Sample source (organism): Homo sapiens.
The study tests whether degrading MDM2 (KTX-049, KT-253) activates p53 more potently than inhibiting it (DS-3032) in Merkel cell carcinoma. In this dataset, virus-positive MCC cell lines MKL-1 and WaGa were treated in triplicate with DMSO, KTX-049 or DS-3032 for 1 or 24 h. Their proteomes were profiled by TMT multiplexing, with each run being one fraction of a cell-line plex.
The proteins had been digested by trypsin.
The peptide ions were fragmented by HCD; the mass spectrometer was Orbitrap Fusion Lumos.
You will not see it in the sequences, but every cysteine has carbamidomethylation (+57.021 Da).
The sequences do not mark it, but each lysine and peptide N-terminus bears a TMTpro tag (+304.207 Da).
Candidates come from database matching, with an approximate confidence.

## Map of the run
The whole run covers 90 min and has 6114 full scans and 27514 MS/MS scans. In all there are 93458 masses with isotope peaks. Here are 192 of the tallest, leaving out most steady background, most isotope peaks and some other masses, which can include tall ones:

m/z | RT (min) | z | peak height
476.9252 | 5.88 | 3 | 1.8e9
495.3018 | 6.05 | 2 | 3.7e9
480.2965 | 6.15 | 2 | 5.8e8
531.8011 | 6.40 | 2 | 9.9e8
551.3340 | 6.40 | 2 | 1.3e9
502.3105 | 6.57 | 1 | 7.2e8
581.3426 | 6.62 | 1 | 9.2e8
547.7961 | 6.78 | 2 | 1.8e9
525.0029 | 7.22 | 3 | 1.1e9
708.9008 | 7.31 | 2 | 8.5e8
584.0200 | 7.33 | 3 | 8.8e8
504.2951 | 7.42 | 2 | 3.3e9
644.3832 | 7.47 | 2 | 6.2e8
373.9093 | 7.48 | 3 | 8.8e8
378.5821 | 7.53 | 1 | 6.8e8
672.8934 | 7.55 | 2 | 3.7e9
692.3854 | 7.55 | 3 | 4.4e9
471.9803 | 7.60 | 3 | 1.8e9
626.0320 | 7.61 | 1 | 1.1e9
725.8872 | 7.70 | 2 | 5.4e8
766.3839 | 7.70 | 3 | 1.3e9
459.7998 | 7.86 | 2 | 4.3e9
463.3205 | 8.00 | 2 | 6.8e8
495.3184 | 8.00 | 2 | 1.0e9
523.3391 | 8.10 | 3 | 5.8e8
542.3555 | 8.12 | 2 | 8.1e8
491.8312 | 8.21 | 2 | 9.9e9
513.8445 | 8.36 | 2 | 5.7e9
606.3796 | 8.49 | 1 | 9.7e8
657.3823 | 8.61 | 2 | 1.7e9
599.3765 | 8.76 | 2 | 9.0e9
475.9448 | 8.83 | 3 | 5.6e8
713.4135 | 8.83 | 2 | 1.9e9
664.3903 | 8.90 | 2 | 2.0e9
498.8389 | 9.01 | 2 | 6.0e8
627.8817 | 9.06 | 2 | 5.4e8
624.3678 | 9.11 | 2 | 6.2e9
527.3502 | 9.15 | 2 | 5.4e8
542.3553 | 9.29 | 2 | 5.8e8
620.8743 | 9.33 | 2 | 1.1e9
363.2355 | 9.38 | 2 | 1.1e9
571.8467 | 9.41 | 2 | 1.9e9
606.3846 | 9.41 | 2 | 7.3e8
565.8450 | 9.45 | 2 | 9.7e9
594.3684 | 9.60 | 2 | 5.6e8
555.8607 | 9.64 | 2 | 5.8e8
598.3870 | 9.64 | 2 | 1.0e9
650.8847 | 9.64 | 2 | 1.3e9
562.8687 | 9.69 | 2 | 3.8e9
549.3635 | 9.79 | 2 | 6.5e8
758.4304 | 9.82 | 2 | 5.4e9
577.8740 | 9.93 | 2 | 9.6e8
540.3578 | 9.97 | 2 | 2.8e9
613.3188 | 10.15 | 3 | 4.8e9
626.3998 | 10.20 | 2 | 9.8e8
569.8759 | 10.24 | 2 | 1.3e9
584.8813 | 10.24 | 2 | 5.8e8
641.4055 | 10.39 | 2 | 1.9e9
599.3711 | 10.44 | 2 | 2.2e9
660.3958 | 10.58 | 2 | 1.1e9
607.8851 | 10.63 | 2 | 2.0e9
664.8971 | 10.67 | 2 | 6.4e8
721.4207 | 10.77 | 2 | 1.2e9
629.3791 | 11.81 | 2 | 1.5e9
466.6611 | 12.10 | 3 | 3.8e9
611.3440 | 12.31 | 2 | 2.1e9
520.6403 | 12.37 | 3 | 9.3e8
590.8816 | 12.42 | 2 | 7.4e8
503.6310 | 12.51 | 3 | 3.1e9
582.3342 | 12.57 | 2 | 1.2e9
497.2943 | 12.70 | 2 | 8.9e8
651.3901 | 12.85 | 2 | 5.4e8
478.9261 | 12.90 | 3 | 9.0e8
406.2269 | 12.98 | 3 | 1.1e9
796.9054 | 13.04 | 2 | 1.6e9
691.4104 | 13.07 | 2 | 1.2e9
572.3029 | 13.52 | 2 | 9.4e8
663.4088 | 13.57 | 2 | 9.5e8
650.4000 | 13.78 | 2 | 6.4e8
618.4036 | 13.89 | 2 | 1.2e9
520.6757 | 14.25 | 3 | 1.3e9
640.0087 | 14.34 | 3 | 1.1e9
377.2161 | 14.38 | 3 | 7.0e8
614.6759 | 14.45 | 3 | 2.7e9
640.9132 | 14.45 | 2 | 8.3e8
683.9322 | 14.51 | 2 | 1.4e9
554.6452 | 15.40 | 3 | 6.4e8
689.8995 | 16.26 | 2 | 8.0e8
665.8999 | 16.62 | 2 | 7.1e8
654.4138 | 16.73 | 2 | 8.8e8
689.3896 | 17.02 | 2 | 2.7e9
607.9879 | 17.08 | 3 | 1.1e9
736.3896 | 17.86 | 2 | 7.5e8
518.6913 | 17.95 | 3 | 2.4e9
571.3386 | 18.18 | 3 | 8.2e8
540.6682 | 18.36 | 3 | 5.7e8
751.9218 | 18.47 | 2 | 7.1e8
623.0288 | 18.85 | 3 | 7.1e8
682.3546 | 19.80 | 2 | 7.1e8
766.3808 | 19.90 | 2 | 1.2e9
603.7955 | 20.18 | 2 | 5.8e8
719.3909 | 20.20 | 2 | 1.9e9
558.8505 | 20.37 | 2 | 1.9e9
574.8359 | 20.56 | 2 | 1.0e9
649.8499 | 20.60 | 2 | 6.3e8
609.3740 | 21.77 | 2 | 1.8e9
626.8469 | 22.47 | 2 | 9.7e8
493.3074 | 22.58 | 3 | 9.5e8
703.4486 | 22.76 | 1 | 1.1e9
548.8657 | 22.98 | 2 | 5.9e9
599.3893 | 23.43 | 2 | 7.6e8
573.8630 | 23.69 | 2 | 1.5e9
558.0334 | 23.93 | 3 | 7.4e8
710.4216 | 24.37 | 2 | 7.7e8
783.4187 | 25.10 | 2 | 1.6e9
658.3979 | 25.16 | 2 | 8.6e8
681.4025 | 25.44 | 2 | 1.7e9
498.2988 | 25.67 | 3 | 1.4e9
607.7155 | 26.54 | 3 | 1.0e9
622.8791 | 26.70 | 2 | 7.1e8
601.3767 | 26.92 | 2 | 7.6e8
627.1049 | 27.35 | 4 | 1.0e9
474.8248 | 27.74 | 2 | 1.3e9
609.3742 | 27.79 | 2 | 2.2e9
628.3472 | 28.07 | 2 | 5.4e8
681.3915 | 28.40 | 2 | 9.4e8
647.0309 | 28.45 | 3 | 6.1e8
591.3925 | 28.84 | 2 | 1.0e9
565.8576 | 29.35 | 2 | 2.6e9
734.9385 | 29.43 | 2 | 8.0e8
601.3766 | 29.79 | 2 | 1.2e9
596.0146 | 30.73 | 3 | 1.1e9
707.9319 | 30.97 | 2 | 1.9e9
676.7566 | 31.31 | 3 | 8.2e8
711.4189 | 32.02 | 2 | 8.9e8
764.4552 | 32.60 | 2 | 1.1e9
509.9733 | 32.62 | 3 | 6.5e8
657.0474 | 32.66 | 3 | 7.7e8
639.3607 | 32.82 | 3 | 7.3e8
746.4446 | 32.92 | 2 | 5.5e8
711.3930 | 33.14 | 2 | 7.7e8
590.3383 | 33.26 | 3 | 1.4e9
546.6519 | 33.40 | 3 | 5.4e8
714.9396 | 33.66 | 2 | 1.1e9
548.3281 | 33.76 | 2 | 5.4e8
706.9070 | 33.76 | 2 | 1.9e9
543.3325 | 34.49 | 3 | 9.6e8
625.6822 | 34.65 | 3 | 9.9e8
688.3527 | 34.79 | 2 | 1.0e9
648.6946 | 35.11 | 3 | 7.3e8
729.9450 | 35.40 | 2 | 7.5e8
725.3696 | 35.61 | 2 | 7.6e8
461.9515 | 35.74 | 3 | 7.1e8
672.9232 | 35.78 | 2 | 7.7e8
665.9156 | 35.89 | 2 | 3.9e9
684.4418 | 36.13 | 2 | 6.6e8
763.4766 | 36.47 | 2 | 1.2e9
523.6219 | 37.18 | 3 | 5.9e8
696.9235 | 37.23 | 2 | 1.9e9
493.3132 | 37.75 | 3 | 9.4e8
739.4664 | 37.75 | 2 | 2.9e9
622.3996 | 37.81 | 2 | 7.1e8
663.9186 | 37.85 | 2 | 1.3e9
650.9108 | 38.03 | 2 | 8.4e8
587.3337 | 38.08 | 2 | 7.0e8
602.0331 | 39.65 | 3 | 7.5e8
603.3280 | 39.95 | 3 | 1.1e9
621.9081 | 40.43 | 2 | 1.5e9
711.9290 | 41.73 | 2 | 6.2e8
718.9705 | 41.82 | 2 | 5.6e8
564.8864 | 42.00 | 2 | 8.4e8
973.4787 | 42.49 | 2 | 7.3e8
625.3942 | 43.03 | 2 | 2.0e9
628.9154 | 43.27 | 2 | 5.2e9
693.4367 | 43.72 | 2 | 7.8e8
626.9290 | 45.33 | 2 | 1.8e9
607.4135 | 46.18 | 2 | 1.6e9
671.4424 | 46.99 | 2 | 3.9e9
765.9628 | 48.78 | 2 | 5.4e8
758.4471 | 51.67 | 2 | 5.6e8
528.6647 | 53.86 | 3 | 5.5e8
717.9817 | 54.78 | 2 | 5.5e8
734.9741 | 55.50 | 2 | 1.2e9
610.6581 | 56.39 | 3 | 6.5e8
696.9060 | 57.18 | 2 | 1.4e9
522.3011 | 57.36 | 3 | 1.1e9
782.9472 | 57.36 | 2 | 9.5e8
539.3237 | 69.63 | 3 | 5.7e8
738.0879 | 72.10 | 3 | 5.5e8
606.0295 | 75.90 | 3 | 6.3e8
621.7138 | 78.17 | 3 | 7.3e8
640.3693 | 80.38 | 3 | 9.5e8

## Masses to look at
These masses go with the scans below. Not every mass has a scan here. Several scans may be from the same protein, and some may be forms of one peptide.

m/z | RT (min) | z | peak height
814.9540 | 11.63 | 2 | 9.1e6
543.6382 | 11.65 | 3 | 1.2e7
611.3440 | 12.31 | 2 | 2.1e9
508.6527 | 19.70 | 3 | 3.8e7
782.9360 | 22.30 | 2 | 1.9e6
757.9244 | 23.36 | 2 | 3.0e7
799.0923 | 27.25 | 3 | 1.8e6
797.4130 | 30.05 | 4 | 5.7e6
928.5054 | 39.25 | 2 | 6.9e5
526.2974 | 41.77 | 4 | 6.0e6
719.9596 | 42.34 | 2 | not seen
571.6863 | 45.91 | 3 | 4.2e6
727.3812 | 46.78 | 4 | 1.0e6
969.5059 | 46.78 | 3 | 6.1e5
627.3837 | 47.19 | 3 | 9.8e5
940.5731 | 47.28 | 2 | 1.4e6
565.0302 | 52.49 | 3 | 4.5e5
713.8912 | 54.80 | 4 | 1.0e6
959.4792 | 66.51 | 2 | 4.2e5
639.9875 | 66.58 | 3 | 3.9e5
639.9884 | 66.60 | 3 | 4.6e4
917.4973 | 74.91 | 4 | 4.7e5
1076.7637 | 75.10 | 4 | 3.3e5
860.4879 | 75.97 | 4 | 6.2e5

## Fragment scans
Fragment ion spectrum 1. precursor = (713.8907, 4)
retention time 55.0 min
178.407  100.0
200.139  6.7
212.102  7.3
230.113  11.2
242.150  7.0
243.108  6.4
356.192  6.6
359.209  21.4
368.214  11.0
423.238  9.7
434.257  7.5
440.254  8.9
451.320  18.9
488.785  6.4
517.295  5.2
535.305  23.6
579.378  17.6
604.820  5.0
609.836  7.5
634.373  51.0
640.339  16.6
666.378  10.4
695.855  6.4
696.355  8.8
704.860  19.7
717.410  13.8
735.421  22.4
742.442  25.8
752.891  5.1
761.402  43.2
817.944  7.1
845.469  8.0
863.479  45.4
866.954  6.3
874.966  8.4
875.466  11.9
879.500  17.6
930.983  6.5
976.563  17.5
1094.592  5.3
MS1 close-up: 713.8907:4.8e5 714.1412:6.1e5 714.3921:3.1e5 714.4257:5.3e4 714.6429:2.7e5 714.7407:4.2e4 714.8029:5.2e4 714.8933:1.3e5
Rank 1: ETVTQLQNIIEANSQHYQK (99%)
Marked peaks:
y1: 451.32
y2: 579.38
y3: 742.44
y4: 879.50
y4^2+: 440.25
y6: 1094.59
y7^2+: 604.82
y8^2+: 640.34
y9^2+: 704.86
y10^2+: 761.40
y11^2+: 817.94
y12^2+: 874.97
b1: 434.26
b2: 535.31
b3: 634.37
b4: 735.42
b5: 863.48
b6: 976.56
y9-18^2+: 695.86
y10-17^2+: 752.89
b2-18: 517.30
b4-18: 717.41
b5-18: 845.47
int TQ-18: 212.10
int TQ: 230.11
int QL: 242.15
int QN: 243.11
int LQN: 356.19
y9-18^2+ isotope: 696.36
y12^2+ isotope: 875.47

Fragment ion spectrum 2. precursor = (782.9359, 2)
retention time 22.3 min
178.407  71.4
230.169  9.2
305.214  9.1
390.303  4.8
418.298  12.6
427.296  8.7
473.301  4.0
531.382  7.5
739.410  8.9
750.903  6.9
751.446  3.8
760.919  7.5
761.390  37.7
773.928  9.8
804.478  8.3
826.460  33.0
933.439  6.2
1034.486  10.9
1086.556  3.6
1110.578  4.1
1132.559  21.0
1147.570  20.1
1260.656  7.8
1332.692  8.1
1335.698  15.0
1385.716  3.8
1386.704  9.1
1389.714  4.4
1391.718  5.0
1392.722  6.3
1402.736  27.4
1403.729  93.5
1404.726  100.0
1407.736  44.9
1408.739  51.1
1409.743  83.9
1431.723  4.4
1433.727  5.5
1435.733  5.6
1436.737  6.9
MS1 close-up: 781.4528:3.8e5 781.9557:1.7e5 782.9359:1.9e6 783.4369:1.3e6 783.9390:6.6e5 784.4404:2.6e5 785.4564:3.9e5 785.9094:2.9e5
Rank 1: LLTGDCQK with a sodium ion in place of a proton (+21.982 Da); the site is not settled (40%)
Marked peaks:
y3: 739.41
y5: 933.44
y6: 1034.49
y7: 1147.57
b1: 418.30
b2: 531.38
b5: 826.46
a1: 390.30
parent-18^2+: 773.93
intact tag: 305.21

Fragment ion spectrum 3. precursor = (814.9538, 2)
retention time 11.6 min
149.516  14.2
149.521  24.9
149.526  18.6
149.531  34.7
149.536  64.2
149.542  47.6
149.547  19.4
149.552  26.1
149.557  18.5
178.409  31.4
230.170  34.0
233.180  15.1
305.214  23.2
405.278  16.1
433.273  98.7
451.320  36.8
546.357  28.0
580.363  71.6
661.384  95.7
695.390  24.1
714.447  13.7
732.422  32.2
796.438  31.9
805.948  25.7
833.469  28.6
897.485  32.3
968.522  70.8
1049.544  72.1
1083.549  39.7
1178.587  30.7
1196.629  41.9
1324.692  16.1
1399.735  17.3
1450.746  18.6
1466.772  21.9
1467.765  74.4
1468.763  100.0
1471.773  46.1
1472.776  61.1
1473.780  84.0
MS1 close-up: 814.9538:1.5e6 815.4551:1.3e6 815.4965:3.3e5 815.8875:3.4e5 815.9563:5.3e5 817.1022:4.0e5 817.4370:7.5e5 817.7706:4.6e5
Rank 1: QLDATTDEK (99%)
Marked peaks:
y1: 451.32
y2: 580.36
y3: 695.39
y4: 796.44
y5: 897.49
y6: 968.52
y7: 1083.55
y8: 1196.63
b1: 433.27
b2: 546.36
b3: 661.38
b4: 732.42
b5: 833.47
b7: 1049.54
b8: 1178.59
a1: 405.28
parent-18^2+: 805.95
intact tag: 305.21

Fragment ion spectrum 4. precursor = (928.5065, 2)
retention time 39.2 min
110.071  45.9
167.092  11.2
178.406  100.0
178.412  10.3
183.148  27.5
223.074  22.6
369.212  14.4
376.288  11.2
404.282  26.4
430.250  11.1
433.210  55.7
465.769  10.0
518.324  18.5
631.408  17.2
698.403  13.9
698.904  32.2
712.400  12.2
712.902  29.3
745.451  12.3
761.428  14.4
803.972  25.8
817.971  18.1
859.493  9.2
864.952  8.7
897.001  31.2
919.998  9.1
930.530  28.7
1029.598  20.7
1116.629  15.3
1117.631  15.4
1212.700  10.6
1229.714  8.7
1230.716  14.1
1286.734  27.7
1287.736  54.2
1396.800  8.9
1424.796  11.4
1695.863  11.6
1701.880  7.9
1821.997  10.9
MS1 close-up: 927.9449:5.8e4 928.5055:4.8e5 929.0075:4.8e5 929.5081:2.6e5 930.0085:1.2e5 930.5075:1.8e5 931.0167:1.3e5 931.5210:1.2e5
Rank 1: VNINGGAVSLGHPIGM(+15.99) (95%)
Marked peaks:
y2: 223.07
y4: 433.21
b1: 404.28
b2: 518.32
b3: 631.41
b4: 745.45
b6: 859.49
b7: 930.53
b8: 1029.60
b9: 1116.63
b10: 1229.71
b11: 1286.73
b12^2+: 712.40
y4-64: 369.21
a1: 376.29
imm(H): 110.07
b9 isotope: 1117.63

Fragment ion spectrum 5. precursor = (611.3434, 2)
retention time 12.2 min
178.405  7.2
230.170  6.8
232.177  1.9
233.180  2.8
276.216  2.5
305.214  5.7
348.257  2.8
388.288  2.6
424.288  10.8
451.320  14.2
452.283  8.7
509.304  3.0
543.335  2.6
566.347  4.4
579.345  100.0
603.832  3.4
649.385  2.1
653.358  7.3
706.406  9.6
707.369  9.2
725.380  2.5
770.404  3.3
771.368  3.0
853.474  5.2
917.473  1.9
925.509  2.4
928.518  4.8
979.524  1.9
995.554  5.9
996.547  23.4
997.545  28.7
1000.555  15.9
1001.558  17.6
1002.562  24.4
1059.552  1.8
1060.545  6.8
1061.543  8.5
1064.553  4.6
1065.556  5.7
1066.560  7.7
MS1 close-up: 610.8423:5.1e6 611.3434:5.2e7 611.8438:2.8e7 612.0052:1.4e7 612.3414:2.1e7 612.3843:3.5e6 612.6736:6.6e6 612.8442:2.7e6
Rank 1: no reliable match

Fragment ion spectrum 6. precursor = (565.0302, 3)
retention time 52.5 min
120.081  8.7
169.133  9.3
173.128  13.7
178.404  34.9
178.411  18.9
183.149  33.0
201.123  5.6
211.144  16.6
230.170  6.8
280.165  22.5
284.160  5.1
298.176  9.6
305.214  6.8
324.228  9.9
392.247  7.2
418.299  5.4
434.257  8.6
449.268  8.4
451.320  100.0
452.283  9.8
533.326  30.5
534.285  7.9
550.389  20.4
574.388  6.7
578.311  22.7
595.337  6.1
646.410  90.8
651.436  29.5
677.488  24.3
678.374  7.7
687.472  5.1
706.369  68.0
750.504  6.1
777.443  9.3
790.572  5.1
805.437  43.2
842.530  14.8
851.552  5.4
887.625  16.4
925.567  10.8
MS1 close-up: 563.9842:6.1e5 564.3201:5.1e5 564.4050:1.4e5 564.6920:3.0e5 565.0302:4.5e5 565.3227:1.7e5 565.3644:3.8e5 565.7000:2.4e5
Rank 1: EVIPVTVTVK (99%)
Marked peaks:
y1: 451.32
y2: 550.39
y3: 651.44
y4: 750.50
y5: 851.55
b1: 434.26
b2: 533.33
b3: 646.41
b5: 842.53
b6-18: 925.57
int VT-28: 173.13
int IP-28: 183.15
int VT: 201.12
int IP: 211.14
int PVT-18: 280.17
int PVT: 298.18
intact tag: 305.21

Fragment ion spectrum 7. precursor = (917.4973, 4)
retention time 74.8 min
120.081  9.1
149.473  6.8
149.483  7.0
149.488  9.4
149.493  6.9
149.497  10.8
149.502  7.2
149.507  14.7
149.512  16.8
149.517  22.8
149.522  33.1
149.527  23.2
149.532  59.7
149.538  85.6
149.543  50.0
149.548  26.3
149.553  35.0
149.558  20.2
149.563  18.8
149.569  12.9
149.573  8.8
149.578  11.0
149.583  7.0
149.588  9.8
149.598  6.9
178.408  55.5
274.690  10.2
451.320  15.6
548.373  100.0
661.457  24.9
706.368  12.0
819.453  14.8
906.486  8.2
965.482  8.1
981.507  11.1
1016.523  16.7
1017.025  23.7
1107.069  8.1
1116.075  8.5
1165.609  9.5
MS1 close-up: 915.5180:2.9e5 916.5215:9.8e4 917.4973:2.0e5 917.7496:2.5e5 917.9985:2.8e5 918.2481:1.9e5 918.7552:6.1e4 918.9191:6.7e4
Rank 1: SENALSGGQSSLFIHAGAPTVSSENFILPK (60%)
Marked peaks:
y1: 451.32
y2: 548.37
y2^2+: 274.69
y3: 661.46
b4: 706.37
b5: 819.45
b6: 906.49
b18^2+: 1016.52
b20-17^2+: 1107.07
imm(F): 120.08
b18^2+ isotope: 1017.03

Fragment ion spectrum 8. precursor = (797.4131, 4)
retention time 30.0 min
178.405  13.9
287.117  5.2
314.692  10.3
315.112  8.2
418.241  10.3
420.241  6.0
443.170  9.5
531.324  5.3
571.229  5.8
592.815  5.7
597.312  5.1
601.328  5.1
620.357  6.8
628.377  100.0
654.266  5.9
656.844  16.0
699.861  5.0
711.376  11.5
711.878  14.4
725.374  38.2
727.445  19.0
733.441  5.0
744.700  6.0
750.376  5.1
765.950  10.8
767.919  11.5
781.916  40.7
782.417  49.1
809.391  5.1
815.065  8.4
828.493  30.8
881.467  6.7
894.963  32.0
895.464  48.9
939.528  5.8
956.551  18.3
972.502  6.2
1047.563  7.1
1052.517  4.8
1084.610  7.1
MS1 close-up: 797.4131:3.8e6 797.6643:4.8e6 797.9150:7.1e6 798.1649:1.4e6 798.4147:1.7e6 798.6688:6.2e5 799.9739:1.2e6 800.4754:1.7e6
Rank 1: DVTLQGEHQHLPEPGCQQTVPLSVGR (99%)
Marked peaks:
y4: 418.24
y5: 531.32
y6: 628.38
y6^2+: 314.69
y7: 727.45
y8: 828.49
y9: 956.55
y10: 1084.61
y13^2+: 699.86
b1: 420.24
b3: 620.36
b4: 733.44
b7: 1047.56
b8^2+: 592.82
b9^2+: 656.84
b10^2+: 725.37
b11^2+: 781.92
b13^2+: 894.96
y9-17: 939.53
int PGC: 315.11
int PGCQ: 443.17
int PGCQQ: 571.23
b11^2+ isotope: 782.42
b13^2+ isotope: 895.46

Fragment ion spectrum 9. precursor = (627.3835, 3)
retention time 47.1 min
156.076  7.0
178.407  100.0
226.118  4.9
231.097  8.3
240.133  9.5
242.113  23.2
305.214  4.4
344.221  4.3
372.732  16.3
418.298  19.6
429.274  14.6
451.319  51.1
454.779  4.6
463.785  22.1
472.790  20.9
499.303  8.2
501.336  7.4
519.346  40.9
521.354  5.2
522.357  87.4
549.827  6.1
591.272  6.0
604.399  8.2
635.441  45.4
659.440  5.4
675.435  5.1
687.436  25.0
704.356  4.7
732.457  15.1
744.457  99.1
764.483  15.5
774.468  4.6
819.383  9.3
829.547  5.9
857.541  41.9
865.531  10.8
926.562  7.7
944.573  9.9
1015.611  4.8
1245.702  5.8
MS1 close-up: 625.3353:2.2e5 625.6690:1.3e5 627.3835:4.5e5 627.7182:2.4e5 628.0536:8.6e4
Rank 1: LTPAGISATEIAK (99%)
Marked peaks:
y1: 451.32
y2: 522.36
y3: 635.44
y4: 764.48
y5: 865.53
b1: 418.30
b2: 519.35
b4: 687.44
b5: 744.46
b6: 857.54
b7: 944.57
b8: 1015.61
b10: 1245.70
b2-18: 501.34
b7-18: 926.56
a4: 659.44
a6: 829.55
int PAG: 226.12
int TE: 231.10
intact tag: 305.21

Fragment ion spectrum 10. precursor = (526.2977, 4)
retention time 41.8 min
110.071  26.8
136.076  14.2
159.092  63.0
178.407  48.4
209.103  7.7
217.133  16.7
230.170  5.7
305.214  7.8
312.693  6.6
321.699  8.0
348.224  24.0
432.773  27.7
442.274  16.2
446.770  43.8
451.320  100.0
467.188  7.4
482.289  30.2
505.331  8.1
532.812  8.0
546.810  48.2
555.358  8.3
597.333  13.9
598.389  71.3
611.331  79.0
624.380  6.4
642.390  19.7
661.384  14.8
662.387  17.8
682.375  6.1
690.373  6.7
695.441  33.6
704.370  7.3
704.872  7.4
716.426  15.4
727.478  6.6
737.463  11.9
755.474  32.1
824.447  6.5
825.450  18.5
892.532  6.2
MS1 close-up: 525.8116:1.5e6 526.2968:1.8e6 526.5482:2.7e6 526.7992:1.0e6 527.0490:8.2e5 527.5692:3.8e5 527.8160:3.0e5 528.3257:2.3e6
Rank 1: HLSIHAEEWPFK (99%)
Marked peaks:
y1: 451.32
y2: 598.39
y3: 695.44
y3^2+: 348.22
b1: 442.27
b2: 555.36
b3: 642.39
b3^2+: 321.70
b4: 755.47
b5: 892.53
b5^2+: 446.77
b6^2+: 482.29
b7^2+: 546.81
b8^2+: 611.33
b9^2+: 704.37
b3-18: 624.38
b3-18^2+: 312.69
b4-18: 737.46
a4: 727.48
int HA: 209.10
int HAEE: 467.19
imm(H): 110.07
imm(W): 159.09
intact tag: 305.21
b9^2+ isotope: 704.87

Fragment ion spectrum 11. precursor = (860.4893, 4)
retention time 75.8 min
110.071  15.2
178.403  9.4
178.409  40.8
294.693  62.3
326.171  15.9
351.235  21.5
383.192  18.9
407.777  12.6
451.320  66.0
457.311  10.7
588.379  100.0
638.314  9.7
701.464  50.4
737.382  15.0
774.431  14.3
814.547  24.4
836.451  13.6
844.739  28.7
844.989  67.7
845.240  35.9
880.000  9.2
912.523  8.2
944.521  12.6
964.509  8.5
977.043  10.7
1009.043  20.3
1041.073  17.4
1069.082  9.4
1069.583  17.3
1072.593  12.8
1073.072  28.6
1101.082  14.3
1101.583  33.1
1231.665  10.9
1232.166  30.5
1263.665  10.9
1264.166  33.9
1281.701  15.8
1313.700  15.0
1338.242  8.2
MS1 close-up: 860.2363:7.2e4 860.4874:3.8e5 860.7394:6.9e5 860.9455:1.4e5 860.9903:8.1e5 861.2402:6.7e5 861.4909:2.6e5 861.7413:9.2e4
Rank 1: GM(+15.99)EVVQLNLSRPIEEQGPLDVIIHK (90%)
Marked peaks:
y1: 451.32
y2: 588.38
y2^2+: 294.69
y3: 701.46
y3^2+: 351.24
y4: 814.55
y4^2+: 407.78
y5^2+: 457.31
b3: 638.31
b4: 737.38
b5: 836.45
b6: 964.51
b11^2+: 774.43
b17^2+: 1101.08
b20^2+: 1263.67
int PLD: 326.17
int GPLD: 383.19
imm(H): 110.07
b17^2+ isotope: 1101.58

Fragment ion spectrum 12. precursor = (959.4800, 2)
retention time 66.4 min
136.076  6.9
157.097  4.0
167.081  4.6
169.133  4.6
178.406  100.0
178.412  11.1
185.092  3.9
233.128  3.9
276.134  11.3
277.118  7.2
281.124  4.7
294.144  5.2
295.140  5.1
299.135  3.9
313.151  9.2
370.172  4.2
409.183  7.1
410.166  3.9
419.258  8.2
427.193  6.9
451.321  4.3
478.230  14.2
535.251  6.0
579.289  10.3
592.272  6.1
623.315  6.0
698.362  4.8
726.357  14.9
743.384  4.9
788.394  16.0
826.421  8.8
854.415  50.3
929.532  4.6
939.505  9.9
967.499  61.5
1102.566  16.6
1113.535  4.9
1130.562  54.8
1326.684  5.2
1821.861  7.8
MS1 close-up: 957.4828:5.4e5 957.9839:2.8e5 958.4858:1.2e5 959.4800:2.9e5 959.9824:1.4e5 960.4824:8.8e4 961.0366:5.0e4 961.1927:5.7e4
Rank 1: NCFQLYPVGGPSQF (99%)
Marked peaks:
y2: 294.14
y4: 478.23
y5: 535.25
y6: 592.27
y8: 788.39
b1: 419.26
b2: 579.29
b3: 726.36
b4: 854.42
b5: 967.50
b6: 1130.56
b8: 1326.68
y2-18: 276.13
y2-17: 277.12
b6-17: 1113.54
a3: 698.36
a4: 826.42
a5: 939.51
a6: 1102.57
int VG: 157.10
int PS-18: 167.08
int PS: 185.09
int PSQ-18: 295.14
int GGPS: 299.14
int PSQ: 313.15
int GPSQ: 370.17
imm(Y): 136.08

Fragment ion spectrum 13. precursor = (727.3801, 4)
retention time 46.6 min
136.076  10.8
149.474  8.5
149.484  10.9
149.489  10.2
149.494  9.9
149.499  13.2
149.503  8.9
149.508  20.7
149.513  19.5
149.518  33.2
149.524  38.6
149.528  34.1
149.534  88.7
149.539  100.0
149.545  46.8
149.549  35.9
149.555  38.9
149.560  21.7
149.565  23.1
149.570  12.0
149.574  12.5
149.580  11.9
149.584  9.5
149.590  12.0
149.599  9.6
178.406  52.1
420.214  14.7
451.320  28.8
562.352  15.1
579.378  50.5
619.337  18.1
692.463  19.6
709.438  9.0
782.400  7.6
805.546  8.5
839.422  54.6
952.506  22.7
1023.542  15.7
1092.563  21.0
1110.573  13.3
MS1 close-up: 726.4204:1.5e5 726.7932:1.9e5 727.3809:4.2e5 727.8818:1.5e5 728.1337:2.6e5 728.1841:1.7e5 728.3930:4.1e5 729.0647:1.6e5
Rank 1: QGEYGLASICNGGGGASAM(+15.99)LIQK (90%)
Marked peaks:
y1: 451.32
y2: 579.38
y3: 692.46
y4: 805.55
b3: 619.34
b4: 782.40
b5: 839.42
b6: 952.51
b7: 1023.54
b8: 1110.57
y2-17: 562.35
b8-18: 1092.56
imm(Y): 136.08

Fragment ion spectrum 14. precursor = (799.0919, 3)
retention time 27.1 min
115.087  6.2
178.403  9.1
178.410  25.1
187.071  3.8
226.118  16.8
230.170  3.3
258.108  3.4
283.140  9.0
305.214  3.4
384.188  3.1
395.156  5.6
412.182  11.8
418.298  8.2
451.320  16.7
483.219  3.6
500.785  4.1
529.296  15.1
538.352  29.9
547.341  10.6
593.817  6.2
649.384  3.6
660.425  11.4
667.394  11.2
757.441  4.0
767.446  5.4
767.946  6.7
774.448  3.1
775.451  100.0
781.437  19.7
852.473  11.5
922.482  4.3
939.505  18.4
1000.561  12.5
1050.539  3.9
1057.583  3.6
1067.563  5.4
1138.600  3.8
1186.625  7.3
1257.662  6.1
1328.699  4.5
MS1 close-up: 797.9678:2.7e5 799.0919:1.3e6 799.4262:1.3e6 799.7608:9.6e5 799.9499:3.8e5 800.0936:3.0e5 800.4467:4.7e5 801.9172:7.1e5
Rank 1: IELDPQGEAAQSANESK (99%)
Marked peaks:
y1: 451.32
y2: 538.35
y3: 667.39
y4: 781.44
y5: 852.47
y6: 939.51
y7: 1067.56
y8: 1138.60
b1: 418.30
b2: 547.34
b3: 660.43
b4: 775.45
b6: 1000.56
b7: 1057.58
b8: 1186.63
b9: 1257.66
b10: 1328.70
y3-18: 649.38
y6-17: 922.48
y7-17: 1050.54
b4-18: 757.44
int GE: 187.07
int PQ: 226.12
int GEA: 258.11
int PQG: 283.14
int PQGE: 412.18
int PQGEA: 483.22
intact tag: 305.21

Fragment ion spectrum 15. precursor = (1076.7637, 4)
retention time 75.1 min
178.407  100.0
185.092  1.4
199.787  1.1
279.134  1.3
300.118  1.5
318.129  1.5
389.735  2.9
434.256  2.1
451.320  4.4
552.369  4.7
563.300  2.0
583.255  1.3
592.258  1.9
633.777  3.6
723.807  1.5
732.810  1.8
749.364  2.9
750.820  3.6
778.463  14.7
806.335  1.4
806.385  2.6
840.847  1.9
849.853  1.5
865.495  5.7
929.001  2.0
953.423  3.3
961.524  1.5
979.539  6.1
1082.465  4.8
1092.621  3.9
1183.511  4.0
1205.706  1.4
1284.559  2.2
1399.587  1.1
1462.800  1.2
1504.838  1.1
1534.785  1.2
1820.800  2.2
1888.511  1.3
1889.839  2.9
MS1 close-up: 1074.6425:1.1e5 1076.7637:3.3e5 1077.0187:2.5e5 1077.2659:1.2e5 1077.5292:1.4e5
Rank 1: EEGEGM(+15.99)ETTDTESVSSASTYTQ(+0.98)SLEQLLNSPETK (55%) / EEGEGM(+15.99)ETTDTESVSSASTYTQSLEQLLNSPETK as its M+1 isotope (20%) / EEGEGM(+15.99)ETTDTESVSSASTYTQSLEQ(+0.98)LLNSPETK (10%)
Deamidation and a 13C precursor both add about 1 Da.
Marked peaks for the first candidate:
y1: 451.32
y2: 552.37
y4: 778.46
y4^2+: 389.74
y5: 865.50
y6: 979.54
y7: 1092.62
y8: 1205.71
y10: 1462.80
b1: 434.26
b2: 563.30
b4: 749.36
b5: 806.39
b6: 953.42
b7: 1082.47
b8: 1183.51
b9: 1284.56
b10: 1399.59
y6-18: 961.52
int TTD-18: 300.12
int TTD: 318.13

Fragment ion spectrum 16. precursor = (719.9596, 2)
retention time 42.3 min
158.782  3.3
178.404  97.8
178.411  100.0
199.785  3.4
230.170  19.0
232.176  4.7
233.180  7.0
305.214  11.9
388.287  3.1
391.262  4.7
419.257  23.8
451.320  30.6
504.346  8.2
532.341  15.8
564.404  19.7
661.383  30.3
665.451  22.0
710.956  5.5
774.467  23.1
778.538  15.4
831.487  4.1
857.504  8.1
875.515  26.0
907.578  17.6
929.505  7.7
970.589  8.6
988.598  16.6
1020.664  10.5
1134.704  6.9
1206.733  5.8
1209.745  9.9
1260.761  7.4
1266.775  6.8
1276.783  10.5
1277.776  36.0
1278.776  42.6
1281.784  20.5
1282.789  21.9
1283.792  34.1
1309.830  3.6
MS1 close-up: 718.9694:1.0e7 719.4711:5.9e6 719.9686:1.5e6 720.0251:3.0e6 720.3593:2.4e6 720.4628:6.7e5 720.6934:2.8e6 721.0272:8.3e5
Rank 1: NIEITIK (99%)
Marked peaks:
y1: 451.32
y2: 564.40
y3: 665.45
y4: 778.54
y5: 907.58
y6: 1020.66
b1: 419.26
b2: 532.34
b3: 661.38
b4: 774.47
b5: 875.52
b6: 988.60
b5-18: 857.50
b6-18: 970.59
a1: 391.26
a2: 504.35
parent-18^2+: 710.96
intact tag: 305.21

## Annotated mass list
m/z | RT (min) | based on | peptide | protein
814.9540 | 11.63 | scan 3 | QLDATTDEK | GCC2
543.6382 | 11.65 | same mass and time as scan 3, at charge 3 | QLDATTDEK | GCC2
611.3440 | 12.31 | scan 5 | not assigned | -
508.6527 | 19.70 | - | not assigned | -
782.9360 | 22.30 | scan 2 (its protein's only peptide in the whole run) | LLTGDCQK + a sodium ion in place of a proton (+21.982 Da) (site open) (only a guess) | GRWD1, if the peptide is right (rests on one peptide)
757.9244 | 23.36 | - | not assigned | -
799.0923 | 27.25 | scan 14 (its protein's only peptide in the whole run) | IELDPQGEAAQSANESK | LCOR (rests on one peptide)
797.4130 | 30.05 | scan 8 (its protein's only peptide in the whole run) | DVTLQGEHQHLPEPGCQQTVPLSVGR | MTHFSD (or a close relative) (rests on one peptide)
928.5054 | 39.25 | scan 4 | VNINGGAVSLGHPIGM(+15.99) | ACAT1
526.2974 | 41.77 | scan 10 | HLSIHAEEWPFK | PRDM2
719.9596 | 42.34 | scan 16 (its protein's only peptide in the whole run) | NIEITIK | ADD3 (rests on one peptide)
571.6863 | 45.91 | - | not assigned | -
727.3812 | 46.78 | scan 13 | QGEYGLASICNGGGGASAM(+15.99)LIQK | ACAT1
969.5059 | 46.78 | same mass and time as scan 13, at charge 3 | QGEYGLASICNGGGGASAM(+15.99)LIQK | ACAT1
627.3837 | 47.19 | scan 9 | LTPAGISATEIAK | PRDM2
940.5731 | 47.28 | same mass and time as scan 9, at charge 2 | LTPAGISATEIAK | PRDM2
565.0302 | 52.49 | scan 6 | EVIPVTVTVK | ACAT1
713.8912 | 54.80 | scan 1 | ETVTQLQNIIEANSQHYQK | GCC2
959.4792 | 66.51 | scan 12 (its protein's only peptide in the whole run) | NCFQLYPVGGPSQF | SHOC2 (rests on one peptide)
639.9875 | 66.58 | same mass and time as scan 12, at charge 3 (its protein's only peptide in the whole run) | NCFQLYPVGGPSQF | SHOC2 (rests on one peptide)
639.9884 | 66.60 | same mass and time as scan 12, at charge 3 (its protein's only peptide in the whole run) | NCFQLYPVGGPSQF | SHOC2 (rests on one peptide)
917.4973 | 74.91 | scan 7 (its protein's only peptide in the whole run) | SENALSGGQSSLFIHAGAPTVSSENFILPK (uncertain) | ZNF644, if the peptide is right (rests on one peptide)
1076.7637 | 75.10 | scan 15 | EEGEGM(+15.99)ETTDTESVSSASTYTQ(+0.98)SLEQLLNSPETK (uncertain) | GCC2
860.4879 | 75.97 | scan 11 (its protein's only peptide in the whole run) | GM(+15.99)EVVQLNLSRPIEEQGPLDVIIHK | ITPK1 (rests on one peptide)

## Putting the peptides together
- Scans 1, 3 and 15: 3 peptides of GRIP and coiled-coil domain-containing protein 2 (GCC2, Q8IWJ2). These scans cover residues 204-212, 214-232 and 1513-1546 of its 1684 residues.
- Scans 4, 6 and 13: 3 peptides of Acetyl-CoA acetyltransferase, mitochondrial (ACAT1, P24752). These scans cover residues 234-243, 374-389 and 404-426 of its 427 residues.
- Scans 9 and 10: 2 peptides of PR domain zinc finger protein 2 (PRDM2, Q13029). These scans cover residues 701-713 and 1152-1163 of its 1718 residues.